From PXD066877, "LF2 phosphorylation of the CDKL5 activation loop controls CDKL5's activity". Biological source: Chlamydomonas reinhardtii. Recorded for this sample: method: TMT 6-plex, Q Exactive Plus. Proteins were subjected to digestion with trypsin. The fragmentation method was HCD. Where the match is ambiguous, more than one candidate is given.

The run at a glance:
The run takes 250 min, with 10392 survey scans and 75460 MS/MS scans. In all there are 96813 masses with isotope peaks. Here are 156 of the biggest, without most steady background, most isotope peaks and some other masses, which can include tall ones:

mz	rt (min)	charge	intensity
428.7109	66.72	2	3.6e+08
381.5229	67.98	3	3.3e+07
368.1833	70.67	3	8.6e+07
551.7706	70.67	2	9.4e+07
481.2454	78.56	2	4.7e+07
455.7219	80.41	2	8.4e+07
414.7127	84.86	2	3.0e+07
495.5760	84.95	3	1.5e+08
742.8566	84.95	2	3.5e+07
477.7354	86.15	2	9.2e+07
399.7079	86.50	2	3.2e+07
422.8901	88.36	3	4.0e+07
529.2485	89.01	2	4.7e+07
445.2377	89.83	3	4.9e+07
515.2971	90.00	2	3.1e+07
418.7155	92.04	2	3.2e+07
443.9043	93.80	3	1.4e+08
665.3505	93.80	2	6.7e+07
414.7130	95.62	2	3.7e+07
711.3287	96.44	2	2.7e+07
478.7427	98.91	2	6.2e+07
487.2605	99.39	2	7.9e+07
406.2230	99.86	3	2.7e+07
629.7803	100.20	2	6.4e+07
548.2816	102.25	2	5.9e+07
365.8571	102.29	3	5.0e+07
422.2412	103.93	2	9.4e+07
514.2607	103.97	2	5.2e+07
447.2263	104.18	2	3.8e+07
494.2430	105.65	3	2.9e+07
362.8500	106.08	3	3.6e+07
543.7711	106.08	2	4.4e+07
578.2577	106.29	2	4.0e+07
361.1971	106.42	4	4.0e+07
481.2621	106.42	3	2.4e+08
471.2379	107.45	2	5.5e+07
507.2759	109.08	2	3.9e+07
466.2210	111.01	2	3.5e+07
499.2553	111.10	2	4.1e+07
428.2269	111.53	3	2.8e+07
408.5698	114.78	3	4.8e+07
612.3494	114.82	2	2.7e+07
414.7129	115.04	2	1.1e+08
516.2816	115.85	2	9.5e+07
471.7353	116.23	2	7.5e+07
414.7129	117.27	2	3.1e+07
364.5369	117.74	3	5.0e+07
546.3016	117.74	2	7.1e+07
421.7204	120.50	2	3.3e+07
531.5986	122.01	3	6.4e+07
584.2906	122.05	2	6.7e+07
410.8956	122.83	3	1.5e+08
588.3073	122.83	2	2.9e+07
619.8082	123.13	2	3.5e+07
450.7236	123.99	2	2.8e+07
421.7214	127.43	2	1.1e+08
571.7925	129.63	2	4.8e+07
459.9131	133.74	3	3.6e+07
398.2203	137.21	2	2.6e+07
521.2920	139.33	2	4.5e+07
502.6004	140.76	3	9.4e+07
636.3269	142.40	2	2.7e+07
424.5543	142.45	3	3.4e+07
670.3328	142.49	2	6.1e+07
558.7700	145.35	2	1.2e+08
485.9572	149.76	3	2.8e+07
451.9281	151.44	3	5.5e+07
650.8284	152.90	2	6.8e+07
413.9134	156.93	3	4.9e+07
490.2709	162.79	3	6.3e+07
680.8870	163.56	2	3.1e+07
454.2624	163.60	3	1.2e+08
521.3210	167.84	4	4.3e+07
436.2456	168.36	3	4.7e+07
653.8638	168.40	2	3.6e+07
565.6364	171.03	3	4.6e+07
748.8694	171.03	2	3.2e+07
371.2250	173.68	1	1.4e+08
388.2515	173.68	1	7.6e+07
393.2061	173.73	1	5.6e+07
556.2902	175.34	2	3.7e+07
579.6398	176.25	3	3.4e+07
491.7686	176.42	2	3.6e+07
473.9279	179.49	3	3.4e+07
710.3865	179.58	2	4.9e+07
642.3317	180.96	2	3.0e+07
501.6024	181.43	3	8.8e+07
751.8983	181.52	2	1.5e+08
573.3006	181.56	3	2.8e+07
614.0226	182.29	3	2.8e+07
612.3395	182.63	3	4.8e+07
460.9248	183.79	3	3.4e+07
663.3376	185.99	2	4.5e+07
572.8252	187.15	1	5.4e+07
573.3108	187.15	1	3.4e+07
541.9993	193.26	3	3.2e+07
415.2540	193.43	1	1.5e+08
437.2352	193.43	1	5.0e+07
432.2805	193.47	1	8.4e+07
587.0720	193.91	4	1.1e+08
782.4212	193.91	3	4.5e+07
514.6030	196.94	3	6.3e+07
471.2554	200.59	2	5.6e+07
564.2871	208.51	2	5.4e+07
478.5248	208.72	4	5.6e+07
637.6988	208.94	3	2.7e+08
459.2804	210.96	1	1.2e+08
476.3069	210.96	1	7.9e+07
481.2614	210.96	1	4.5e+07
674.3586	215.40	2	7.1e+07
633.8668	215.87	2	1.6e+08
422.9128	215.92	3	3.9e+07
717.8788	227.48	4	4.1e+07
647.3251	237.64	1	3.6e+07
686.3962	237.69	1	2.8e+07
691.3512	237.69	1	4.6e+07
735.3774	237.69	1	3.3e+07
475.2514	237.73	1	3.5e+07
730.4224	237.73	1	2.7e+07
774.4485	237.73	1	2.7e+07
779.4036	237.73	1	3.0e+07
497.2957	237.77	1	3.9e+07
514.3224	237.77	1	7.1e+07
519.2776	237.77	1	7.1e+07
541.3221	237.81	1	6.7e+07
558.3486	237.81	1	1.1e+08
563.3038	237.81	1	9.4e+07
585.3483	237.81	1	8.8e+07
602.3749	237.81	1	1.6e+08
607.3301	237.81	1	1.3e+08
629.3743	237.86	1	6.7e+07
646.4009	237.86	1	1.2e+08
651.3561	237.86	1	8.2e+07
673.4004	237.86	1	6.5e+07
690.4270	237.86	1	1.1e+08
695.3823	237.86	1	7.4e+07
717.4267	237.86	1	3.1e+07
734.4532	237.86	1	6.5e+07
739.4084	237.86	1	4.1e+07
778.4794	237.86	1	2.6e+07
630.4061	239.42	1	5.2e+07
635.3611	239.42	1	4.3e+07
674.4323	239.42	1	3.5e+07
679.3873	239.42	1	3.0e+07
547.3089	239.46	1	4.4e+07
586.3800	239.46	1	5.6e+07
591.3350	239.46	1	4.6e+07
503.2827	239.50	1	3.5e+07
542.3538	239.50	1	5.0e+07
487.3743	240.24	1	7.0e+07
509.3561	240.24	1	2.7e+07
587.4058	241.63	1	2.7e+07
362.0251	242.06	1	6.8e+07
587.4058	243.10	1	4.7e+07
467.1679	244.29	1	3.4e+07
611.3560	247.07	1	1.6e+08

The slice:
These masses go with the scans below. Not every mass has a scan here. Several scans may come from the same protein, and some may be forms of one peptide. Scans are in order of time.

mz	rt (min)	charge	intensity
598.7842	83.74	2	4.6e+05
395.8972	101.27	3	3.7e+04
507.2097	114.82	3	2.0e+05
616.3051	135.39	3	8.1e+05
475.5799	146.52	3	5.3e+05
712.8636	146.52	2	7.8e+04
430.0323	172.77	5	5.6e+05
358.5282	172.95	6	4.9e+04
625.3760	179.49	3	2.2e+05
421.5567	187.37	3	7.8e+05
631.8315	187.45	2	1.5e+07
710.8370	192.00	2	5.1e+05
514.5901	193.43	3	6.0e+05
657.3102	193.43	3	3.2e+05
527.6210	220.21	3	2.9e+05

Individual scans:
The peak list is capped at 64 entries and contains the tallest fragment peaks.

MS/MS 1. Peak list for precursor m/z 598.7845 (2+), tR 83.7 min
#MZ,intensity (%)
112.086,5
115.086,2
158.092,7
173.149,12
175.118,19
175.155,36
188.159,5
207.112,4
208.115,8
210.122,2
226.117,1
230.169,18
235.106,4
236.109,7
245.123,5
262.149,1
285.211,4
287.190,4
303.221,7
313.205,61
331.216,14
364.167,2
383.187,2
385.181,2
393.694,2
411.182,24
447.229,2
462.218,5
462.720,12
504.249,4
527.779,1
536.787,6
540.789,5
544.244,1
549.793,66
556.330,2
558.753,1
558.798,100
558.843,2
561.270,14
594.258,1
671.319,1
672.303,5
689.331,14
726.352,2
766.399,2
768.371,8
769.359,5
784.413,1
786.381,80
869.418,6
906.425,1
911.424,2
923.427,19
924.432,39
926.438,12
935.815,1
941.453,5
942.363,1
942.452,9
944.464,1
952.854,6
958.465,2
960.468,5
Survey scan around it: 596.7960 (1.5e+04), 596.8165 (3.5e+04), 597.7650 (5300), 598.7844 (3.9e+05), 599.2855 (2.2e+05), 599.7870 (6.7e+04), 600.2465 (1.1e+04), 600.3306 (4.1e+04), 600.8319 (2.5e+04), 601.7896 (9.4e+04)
First choice: (tmt)-T(ph)PQGGGGASR
Reliability: 99%
Runners-up: none
From: Uncharacterized protein (CHLRE_12g486650v5, A0A2K3D2F4)
Matched peaks: 786.381: y9, 549.793: p-H3PO4^2+, 411.182: b1, 175.118: y1, 230.169: cleaved tag, 561.270: y7, 689.331: y8, 768.371: y9-H2O, 158.092: y1-NH3, 672.303: y8-NH3, 245.123: y2-NH3, 769.359: y9-NH3, 112.086: imm. R-NH3, 504.249: y6, 393.694: y9^2+, 766.399: b7-H3PO4, 383.187: a1, 447.229: y5, 385.181: y9-NH3^2+, 262.149: y2, 671.319: y8-H2O, 544.244: y7-NH3

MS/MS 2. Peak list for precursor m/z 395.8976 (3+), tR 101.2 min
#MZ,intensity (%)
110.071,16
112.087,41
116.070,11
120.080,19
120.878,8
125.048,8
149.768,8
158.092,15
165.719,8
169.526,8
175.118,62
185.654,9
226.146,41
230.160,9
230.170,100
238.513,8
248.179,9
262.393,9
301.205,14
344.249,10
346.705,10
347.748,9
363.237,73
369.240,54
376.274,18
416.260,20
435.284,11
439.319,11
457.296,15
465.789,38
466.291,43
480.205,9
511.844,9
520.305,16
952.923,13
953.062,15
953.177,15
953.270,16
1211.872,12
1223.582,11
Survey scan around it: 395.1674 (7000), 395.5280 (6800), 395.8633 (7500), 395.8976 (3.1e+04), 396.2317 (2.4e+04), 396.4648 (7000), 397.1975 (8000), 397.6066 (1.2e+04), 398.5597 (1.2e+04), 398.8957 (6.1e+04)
First choice: no confident match

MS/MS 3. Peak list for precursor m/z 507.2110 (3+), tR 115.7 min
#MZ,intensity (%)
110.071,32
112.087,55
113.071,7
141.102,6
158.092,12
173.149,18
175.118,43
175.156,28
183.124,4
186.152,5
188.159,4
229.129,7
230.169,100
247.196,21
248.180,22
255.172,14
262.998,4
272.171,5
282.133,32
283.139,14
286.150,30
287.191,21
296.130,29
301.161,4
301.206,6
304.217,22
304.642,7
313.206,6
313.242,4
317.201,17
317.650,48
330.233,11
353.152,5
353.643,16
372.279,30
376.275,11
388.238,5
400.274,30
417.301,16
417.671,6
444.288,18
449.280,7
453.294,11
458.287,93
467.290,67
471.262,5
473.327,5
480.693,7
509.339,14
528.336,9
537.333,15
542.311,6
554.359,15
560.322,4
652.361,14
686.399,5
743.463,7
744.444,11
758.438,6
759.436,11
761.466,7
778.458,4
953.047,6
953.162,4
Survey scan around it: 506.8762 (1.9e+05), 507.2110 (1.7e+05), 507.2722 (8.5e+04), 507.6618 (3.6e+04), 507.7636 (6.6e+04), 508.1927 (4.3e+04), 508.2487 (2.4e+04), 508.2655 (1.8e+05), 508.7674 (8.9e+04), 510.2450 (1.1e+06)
First choice: (tmt)-GLHDT(ph)GGSGSS(ph)R
Reliability: 5%
Runners-up: (tmt)-GLHDT(ph)GGS(ph)GSSR (5%); (tmt)-GLHDTGGSGS(ph)S(ph)R (5%); (tmt)-GLHDTGGS(ph)GSS(ph)R (5%); anything else (80%)
Localization is not certain.
From: Uncharacterized protein (CHLRE_06g264850v5, A0A2K3DMZ2), if the peptide is right
Matched peaks for the first candidate: 230.169: cleaved tag, 112.087: imm. R-NH3, 175.118: y1, 110.071: imm. H, 372.279: a2, 400.274: b2, 287.191: b1, 537.333: b3, 652.361: b4, 509.339: a3, 158.092: y1-NH3

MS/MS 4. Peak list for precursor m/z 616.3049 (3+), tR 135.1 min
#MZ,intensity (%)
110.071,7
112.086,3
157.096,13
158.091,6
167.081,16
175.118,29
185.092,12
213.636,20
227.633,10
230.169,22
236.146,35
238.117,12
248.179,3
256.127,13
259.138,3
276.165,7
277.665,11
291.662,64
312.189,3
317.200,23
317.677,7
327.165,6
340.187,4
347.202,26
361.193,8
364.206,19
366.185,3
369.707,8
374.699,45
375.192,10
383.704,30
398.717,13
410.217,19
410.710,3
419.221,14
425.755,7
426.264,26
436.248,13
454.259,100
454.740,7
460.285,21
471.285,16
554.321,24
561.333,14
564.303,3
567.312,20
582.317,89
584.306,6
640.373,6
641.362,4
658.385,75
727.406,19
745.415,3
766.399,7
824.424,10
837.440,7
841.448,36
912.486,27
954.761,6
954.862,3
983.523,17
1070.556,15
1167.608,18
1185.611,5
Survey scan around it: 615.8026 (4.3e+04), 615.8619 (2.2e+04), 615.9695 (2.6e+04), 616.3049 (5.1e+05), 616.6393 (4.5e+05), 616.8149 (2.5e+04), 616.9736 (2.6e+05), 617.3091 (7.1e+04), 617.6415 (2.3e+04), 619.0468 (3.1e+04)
First choice: (tmt)-SHQPSAANS(ph)PTLATR
Reliability: 99%
Runners-up: none
From: Uncharacterized protein (CHLRE_12g529700v5, A0A2K3D4Q8)
Matched peaks: 454.259: b2, 582.317: b3, 658.385: y6, 291.662: b3^2+, 374.699: b5-H2O^2+, 841.448: y8-H3PO4, 383.704: b5^2+, 175.118: y1, 912.486: y9-H3PO4, 426.264: a2, 347.202: y3, 554.321: a3, 317.200: b1, 230.169: cleaved tag, 460.285: y4, 727.406: y7-H3PO4, 410.217: b6-H2O^2+, 364.206: y7-H3PO4^2+, 1167.608: y12-H3PO4, 983.523: y10-H3PO4, 167.081: int(PS-H2O), 1070.556: y11-H3PO4, 561.333: y5, 419.221: b6^2+, 157.096: int(PS-CO), 436.248: b2-H2O, 256.127: int(PSA), 238.117: int(PSA-H2O), 185.092: int(PS), 227.633: b2^2+, 375.192: b5-NH3^2+, 837.440: b6, 110.071: imm. H, 276.165: y2, 454.740: b7^2+, 766.399: b5, 158.091: y1-NH3, 640.373: y6-H2O, 327.165: int(PSAA), 584.306: y12-H3PO4^2+, 641.362: y6-NH3, 340.187: b4^2+, 259.138: y2-NH3, 112.086: imm. R-NH3, 410.710: b6-NH3^2+, 564.303: b3-H2O, 312.189: int(PTL)

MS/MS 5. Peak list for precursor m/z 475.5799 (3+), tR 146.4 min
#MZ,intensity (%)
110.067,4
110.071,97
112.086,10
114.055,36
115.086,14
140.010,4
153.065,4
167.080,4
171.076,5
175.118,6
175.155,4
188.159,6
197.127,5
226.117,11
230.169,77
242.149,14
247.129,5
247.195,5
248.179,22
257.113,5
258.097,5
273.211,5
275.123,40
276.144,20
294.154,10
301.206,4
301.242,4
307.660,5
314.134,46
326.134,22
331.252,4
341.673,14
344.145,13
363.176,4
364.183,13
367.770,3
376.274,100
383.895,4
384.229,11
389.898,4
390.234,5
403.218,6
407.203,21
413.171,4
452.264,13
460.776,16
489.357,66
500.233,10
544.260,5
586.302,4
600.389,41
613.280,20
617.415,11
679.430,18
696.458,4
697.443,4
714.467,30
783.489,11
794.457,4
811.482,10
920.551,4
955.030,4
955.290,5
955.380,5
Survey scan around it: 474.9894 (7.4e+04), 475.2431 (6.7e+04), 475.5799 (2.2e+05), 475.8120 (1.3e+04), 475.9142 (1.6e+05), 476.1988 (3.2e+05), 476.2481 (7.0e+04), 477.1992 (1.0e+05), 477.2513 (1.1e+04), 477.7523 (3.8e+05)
First choice: (ac)-AGVHHS(ph)PQLK(tmt)
Reliability: 99%
Runners-up: none
From: Uncharacterized protein (CHLRE_12g529700v5, A0A2K3D4Q8)
Matched peaks: 376.274: y1, 110.071: imm. H, 230.169: cleaved tag, 489.357: y2, 600.389: y3-NH3, 275.123: int(HH), 114.055: b1, 714.467: y4, 407.203: b4, 613.280: b6-H3PO4, 460.776: y6-H3PO4^2+, 242.149: a3, 226.117: int(PQ), 617.415: y3, 783.489: y5-H3PO4, 294.154: int(GVH), 544.260: b5, 247.129: int(HH-CO), 171.076: b2, 920.551: y6-H3PO4, 696.458: y4-H2O, 153.065: b2-H2O, 697.443: y4-NH3

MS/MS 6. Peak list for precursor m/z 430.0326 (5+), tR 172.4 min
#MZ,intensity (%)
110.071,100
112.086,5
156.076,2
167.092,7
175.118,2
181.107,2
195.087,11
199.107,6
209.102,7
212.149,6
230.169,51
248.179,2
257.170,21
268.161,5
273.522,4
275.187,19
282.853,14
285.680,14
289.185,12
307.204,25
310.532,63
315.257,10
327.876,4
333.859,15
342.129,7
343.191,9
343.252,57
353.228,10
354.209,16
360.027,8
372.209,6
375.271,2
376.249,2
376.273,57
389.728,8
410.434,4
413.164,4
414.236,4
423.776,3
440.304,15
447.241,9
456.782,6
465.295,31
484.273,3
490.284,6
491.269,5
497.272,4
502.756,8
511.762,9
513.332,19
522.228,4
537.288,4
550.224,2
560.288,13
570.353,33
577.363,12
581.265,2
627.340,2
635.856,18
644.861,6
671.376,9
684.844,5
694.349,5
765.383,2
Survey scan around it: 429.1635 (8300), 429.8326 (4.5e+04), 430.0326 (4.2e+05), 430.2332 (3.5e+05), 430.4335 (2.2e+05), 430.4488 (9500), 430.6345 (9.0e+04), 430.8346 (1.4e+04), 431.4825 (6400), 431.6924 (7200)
First choice: (tmt)-LPHIRT(ph)PEDAHGHK(tmt)
Reliability: 99%
Runners-up: none
From: Uncharacterized protein (CHLRE_12g529700v5, A0A2K3D4Q8)
Matched peaks: 110.071: imm. H, 343.252: b1, 376.273: y1, 230.169: cleaved tag, 570.353: y3, 465.295: b6-H3PO4^2+, 257.170: y2^2+, 513.332: y2, 635.856: b9-H3PO4^2+, 354.209: y4^2+, 440.304: b2, 285.680: y3^2+, 282.853: b5^3+, 560.288: y8^2+, 289.185: b3^2+, 577.363: b3, 195.087: int(HG), 315.257: a1, 447.241: y6^2+, 343.191: b6^3+, 511.762: y7^2+, 671.376: b10-H3PO4^2+, 389.728: y5^2+, 502.756: y7-H2O^2+, 167.092: int(HG-CO), 342.129: int(PED), 209.102: int(AH), 684.844: b9^2+, 112.086: imm. R-NH3, 410.434: p-H3PO4^5+, 413.164: int(PEDA), 537.288: p^4+, 423.776: b5^2+, 550.224: int(PEDAH), 181.107: int(AH-CO)

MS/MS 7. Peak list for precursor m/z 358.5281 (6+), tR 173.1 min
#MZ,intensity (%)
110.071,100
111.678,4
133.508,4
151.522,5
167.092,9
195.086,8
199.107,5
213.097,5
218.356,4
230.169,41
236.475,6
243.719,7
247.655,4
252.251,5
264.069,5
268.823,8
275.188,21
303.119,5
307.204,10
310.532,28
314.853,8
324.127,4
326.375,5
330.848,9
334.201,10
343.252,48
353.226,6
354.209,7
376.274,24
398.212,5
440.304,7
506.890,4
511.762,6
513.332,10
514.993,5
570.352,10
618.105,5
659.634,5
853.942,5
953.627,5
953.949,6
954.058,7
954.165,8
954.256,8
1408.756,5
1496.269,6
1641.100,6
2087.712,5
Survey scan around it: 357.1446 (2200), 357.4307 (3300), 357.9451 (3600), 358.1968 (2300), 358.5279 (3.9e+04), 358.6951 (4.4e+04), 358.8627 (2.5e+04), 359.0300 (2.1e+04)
The same neutral mass as scan 6, in a different charge state. The peaks in common include that scan's b1, b2, y1, y2, y3, y4^2+ and y7^2+.
First choice: (tmt)-LPHIRT(ph)PEDAHGHK(tmt)
Reliability: 99%
Runners-up: none
From: Uncharacterized protein (CHLRE_12g529700v5, A0A2K3D4Q8)
Matched peaks: 110.071: imm. H, 343.252: b1, 230.169: cleaved tag, 376.274: y1, 513.332: y2, 570.352: y3, 167.092: int(HG-CO), 195.086: int(HG), 440.304: b2, 354.209: y4^2+, 236.475: y4^3+, 511.762: y7^2+, 324.127: int(DAH)

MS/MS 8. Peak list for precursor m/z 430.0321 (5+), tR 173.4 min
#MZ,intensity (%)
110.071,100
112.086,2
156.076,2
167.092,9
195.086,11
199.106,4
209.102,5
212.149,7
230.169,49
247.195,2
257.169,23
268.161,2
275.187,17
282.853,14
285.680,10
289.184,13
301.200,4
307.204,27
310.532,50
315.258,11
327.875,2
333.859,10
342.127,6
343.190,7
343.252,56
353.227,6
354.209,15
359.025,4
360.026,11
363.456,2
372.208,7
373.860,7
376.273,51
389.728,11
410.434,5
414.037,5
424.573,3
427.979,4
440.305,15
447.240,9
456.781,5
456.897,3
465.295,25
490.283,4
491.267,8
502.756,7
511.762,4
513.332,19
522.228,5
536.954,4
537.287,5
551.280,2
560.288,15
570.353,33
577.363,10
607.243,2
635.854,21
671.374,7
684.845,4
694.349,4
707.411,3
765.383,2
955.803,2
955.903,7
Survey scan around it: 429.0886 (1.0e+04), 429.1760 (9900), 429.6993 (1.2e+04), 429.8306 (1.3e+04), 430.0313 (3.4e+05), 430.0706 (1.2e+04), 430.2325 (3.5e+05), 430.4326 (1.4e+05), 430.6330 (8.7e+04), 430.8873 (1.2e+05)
The same neutral mass as scan 7, at another charge and at about the same time. Shared peaks include that scan's b1, b2, y1, y2, y3, y4^2+ and y7^2+.
First choice: (tmt)-LPHIRT(ph)PEDAHGHK(tmt)
Reliability: 99%
Runners-up: none
From: Uncharacterized protein (CHLRE_12g529700v5, A0A2K3D4Q8)
Matched peaks: 110.071: imm. H, 343.252: b1, 376.273: y1, 230.169: cleaved tag, 570.353: y3, 465.295: b6-H3PO4^2+, 257.169: y2^2+, 635.854: b9-H3PO4^2+, 513.332: y2, 560.288: y8^2+, 354.209: y4^2+, 440.305: b2, 282.853: b5^3+, 289.184: b3^2+, 315.258: a1, 195.086: int(HG), 389.728: y5^2+, 577.363: b3, 285.680: y3^2+, 167.092: int(HG-CO), 447.240: y6^2+, 671.374: b10-H3PO4^2+, 373.860: y8^3+, 502.756: y7-H2O^2+, 343.190: b6^3+, 342.127: int(PED), 209.102: int(AH), 410.434: p-H3PO4^5+, 537.287: p^4+, 511.762: y7^2+, 684.845: b9^2+, 456.897: b9^3+, 707.411: y4, 551.280: y8-H2O^2+, 607.243: int(PEDAHG), 112.086: imm. R-NH3

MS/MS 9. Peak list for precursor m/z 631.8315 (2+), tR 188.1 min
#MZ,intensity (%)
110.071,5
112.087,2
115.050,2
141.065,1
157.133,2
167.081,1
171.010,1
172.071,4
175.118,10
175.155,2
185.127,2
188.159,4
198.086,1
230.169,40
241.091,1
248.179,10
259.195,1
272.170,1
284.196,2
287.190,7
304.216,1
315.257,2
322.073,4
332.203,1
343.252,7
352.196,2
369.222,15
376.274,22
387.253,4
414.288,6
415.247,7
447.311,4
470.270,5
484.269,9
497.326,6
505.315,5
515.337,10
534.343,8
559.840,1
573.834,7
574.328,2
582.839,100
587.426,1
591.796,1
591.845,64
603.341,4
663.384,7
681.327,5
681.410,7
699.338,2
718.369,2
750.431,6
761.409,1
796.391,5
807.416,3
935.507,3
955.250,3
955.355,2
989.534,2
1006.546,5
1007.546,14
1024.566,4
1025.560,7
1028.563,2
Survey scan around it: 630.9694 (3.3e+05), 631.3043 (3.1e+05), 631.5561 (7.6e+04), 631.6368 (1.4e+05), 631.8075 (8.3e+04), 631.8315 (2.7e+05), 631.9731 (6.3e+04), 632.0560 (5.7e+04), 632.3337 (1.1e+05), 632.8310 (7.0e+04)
First choice: (tmt)-GQS(ph)FSAK(tmt)
Reliability: 99%
Runners-up: none
From: Uncharacterized protein (CHLRE_12g486650v5, A0A2K3D2F4)
Matched peaks: 582.839: p-H3PO4^2+, 230.169: cleaved tag, 376.274: y1, 484.269: b3-H3PO4, 534.343: y3, 415.247: b2, 681.410: y4, 287.190: b1, 750.431: y5-H3PO4, 447.311: y2, 387.253: a2, 718.369: b5-H3PO4, 259.195: a1, 332.203: y4-H2O^2+

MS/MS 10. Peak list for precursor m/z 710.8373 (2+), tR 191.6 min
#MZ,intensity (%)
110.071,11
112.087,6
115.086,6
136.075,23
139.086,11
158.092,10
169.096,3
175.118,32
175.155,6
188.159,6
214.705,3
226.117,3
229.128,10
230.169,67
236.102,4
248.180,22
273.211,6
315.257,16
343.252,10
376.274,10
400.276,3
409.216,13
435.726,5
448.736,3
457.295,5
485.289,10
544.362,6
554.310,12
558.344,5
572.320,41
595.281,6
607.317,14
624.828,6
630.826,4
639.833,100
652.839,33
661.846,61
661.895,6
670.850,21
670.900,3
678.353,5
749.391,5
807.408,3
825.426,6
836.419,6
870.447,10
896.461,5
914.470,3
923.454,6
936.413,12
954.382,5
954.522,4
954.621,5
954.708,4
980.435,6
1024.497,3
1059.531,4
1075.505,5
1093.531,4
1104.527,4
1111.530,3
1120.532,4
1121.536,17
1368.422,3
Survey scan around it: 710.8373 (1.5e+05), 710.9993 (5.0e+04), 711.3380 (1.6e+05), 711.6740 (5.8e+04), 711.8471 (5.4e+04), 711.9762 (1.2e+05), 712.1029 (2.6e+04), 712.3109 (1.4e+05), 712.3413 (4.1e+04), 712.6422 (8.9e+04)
First choice: (tmt)-LGGTTS(ph)GEYAR
Reliability: 60%
Runners-up: (tmt)-LGGTT(ph)SGEYAR (40%)
Localization is not certain.
From: Uncharacterized protein (CHLRE_12g486650v5, A0A2K3D2F4)
Matched peaks for the first candidate: 230.169: cleaved tag, 661.846: p-H3PO4^2+, 175.118: y1, 136.075: imm. Y, 315.257: a1, 409.216: y3, 158.092: y1-NH3, 343.252: b1, 229.128: y2-NH3, 595.281: y5, 112.087: imm. R-NH3, 980.435: y10-H3PO4, 457.295: b3, 558.344: b4, 914.470: b8-H3PO4, 400.276: b2

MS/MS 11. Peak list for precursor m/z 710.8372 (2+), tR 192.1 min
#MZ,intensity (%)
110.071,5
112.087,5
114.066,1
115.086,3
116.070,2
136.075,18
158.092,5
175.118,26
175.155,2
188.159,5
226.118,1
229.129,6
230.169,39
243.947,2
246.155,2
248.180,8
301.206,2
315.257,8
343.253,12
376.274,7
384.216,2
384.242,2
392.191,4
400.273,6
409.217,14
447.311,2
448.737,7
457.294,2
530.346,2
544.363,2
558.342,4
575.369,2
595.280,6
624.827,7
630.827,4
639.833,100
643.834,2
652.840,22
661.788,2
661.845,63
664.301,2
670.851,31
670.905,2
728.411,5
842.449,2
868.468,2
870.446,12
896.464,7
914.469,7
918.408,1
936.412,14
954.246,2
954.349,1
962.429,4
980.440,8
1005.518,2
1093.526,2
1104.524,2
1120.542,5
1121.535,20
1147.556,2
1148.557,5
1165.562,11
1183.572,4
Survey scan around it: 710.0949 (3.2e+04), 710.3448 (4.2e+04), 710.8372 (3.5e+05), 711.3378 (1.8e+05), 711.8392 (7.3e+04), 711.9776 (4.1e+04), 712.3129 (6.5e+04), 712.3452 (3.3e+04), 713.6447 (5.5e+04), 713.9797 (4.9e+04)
First choice: (tmt)-LGGTTS(ph)GEYAR
Reliability: 85%
Runners-up: (tmt)-LGGTT(ph)SGEYAR (15%)
Localization is not certain.
From: Uncharacterized protein (CHLRE_12g486650v5, A0A2K3D2F4)
Matched peaks for the first candidate: 661.845: p-H3PO4^2+, 230.169: cleaved tag, 175.118: y1, 136.075: imm. Y, 409.217: y3, 343.253: b1, 315.257: a1, 980.440: y10-H3PO4, 914.469: b8-H3PO4, 229.129: y2-NH3, 595.280: y5, 400.273: b2, 728.411: b6-H3PO4, 158.092: y1-NH3, 112.087: imm. R-NH3, 558.342: b4, 392.191: y3-NH3, 246.155: y2, 530.346: a4, 664.301: y6-H3PO4, 457.294: b3

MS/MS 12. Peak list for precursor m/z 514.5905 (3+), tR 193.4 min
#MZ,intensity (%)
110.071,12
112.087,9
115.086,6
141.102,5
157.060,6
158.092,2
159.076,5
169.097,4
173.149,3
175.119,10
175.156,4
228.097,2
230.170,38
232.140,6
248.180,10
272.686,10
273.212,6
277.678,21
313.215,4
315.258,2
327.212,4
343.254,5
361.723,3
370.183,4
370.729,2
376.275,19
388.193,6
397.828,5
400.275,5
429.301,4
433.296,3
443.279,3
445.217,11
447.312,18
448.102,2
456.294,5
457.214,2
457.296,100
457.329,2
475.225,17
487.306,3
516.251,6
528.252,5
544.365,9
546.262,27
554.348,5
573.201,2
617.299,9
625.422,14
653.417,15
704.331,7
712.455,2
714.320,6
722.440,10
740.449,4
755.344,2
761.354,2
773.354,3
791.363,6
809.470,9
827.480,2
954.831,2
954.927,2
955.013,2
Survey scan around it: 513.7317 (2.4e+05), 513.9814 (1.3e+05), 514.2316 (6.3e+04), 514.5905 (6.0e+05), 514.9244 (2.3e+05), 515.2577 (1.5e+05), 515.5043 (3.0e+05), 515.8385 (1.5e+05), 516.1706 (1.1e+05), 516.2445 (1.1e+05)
First choice: (tmt)-LGGPVSSAASSS(ph)GR
Reliability: 60%
Runners-up: (tmt)-LGGPVSSAASS(ph)SGR (30%); (tmt)-LGGPVSSAAS(ph)SSGR (5%)
Localization is not certain.
From: Uncharacterized protein (CHLRE_12g529700v5, A0A2K3D4Q8)
Matched peaks for the first candidate: 457.296: b3, 230.170: cleaved tag, 546.262: y6-H3PO4, 475.225: y5-H3PO4, 653.417: b5, 625.422: a5, 175.119: y1, 722.440: b6-H2O, 112.087: imm. R-NH3, 617.299: y7-H3PO4, 809.470: b7-H2O, 704.331: y8-H3PO4, 791.363: y9-H3PO4, 388.193: y4-H3PO4, 232.140: y2, 343.254: b1, 400.275: b2, 159.076: int(SA), 554.348: b4, 740.449: b6, 429.301: a3, 827.480: b7, 573.201: y5, 315.258: a1, 158.092: y1-NH3, 712.455: a6

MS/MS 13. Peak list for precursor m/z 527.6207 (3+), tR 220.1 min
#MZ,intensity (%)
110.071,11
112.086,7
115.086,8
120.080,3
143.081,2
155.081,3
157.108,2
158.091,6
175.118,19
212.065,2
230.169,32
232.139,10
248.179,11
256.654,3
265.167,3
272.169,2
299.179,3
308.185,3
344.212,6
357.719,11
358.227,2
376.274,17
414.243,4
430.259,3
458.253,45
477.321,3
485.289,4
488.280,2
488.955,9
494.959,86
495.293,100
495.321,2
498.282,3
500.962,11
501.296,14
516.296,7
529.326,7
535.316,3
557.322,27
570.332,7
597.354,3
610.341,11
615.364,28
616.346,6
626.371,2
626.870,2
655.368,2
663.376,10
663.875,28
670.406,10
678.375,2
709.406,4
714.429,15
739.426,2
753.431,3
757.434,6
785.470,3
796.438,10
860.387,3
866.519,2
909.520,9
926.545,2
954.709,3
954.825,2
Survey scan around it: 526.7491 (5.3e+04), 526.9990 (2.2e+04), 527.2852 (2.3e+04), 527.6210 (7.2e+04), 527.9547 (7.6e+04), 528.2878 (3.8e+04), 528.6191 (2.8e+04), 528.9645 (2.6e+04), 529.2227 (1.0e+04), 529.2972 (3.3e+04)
First choice: (tmt)-NNVLSVGRLS(ph)GR
Reliability: 99%
Runners-up: none
From: Uncharacterized protein (CHLRE_12g486650v5, A0A2K3D2F4)
Matched peaks: 495.293: p-H3PO4^3+ 13C, 494.959: p-H3PO4^3+, 458.253: b2, 230.169: cleaved tag, 557.322: b3, 175.118: y1, 670.406: b4, 232.139: y2, 112.086: imm. R-NH3, 570.332: y11-H3PO4^2+, 529.326: a3, 344.212: b1, 158.091: y1-NH3, 757.434: b5, 414.243: y4-H3PO4, 535.316: b8^2+, 430.259: a2, 626.870: b10-H3PO4^2+ 13C, 739.426: b5-H2O, 926.545: y9-H3PO4, 626.371: b10-H3PO4^2+, 157.108: y1-H2O

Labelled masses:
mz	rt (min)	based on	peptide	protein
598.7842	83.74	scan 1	(tmt)-T(ph)PQGGGGASR	Uncharacterized protein (A0A2K3D2F4)
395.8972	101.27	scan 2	not assigned	-
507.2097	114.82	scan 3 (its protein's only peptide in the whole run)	(tmt)-GLHDT(ph)GGSGSS(ph)R (only a guess)	Uncharacterized protein (A0A2K3DMZ2), if the peptide is right (rests on one peptide)
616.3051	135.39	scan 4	(tmt)-SHQPSAANS(ph)PTLATR	Uncharacterized protein (A0A2K3D4Q8)
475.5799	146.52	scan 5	(ac)-AGVHHS(ph)PQLK(tmt)	Uncharacterized protein (A0A2K3D4Q8)
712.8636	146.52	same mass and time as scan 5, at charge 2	(ac)-AGVHHS(ph)PQLK(tmt)	Uncharacterized protein (A0A2K3D4Q8)
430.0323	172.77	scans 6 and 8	(tmt)-LPHIRT(ph)PEDAHGHK(tmt)	Uncharacterized protein (A0A2K3D4Q8)
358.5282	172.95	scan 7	(tmt)-LPHIRT(ph)PEDAHGHK(tmt)	Uncharacterized protein (A0A2K3D4Q8)
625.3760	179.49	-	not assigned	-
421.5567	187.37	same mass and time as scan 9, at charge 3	(tmt)-GQS(ph)FSAK(tmt)	Uncharacterized protein (A0A2K3D2F4)
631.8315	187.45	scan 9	(tmt)-GQS(ph)FSAK(tmt)	Uncharacterized protein (A0A2K3D2F4)
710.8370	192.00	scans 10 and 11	(tmt)-LGGTTS(ph)GEYAR (site uncertain)	Uncharacterized protein (A0A2K3D2F4)
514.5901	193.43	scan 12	(tmt)-LGGPVSSAASSS(ph)GR (site uncertain)	Uncharacterized protein (A0A2K3D4Q8)
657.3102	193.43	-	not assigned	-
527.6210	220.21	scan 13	(tmt)-NNVLSVGRLS(ph)GR	Uncharacterized protein (A0A2K3D2F4)

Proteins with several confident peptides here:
- Scans 1, 9, 10, 11 and 13: 4 peptides of Uncharacterized protein (CHLRE_12g486650v5, A0A2K3D2F4). These scans cover residues 47-53, 310-321, 719-729 and 1532-1541 of its 1565 residues.
- Scans 4, 5, 6, 7, 8 and 12: 4 peptides of Uncharacterized protein (CHLRE_12g529700v5, A0A2K3D4Q8). These scans cover residues 2-11, 656-683 and 939-953 of its 962 residues.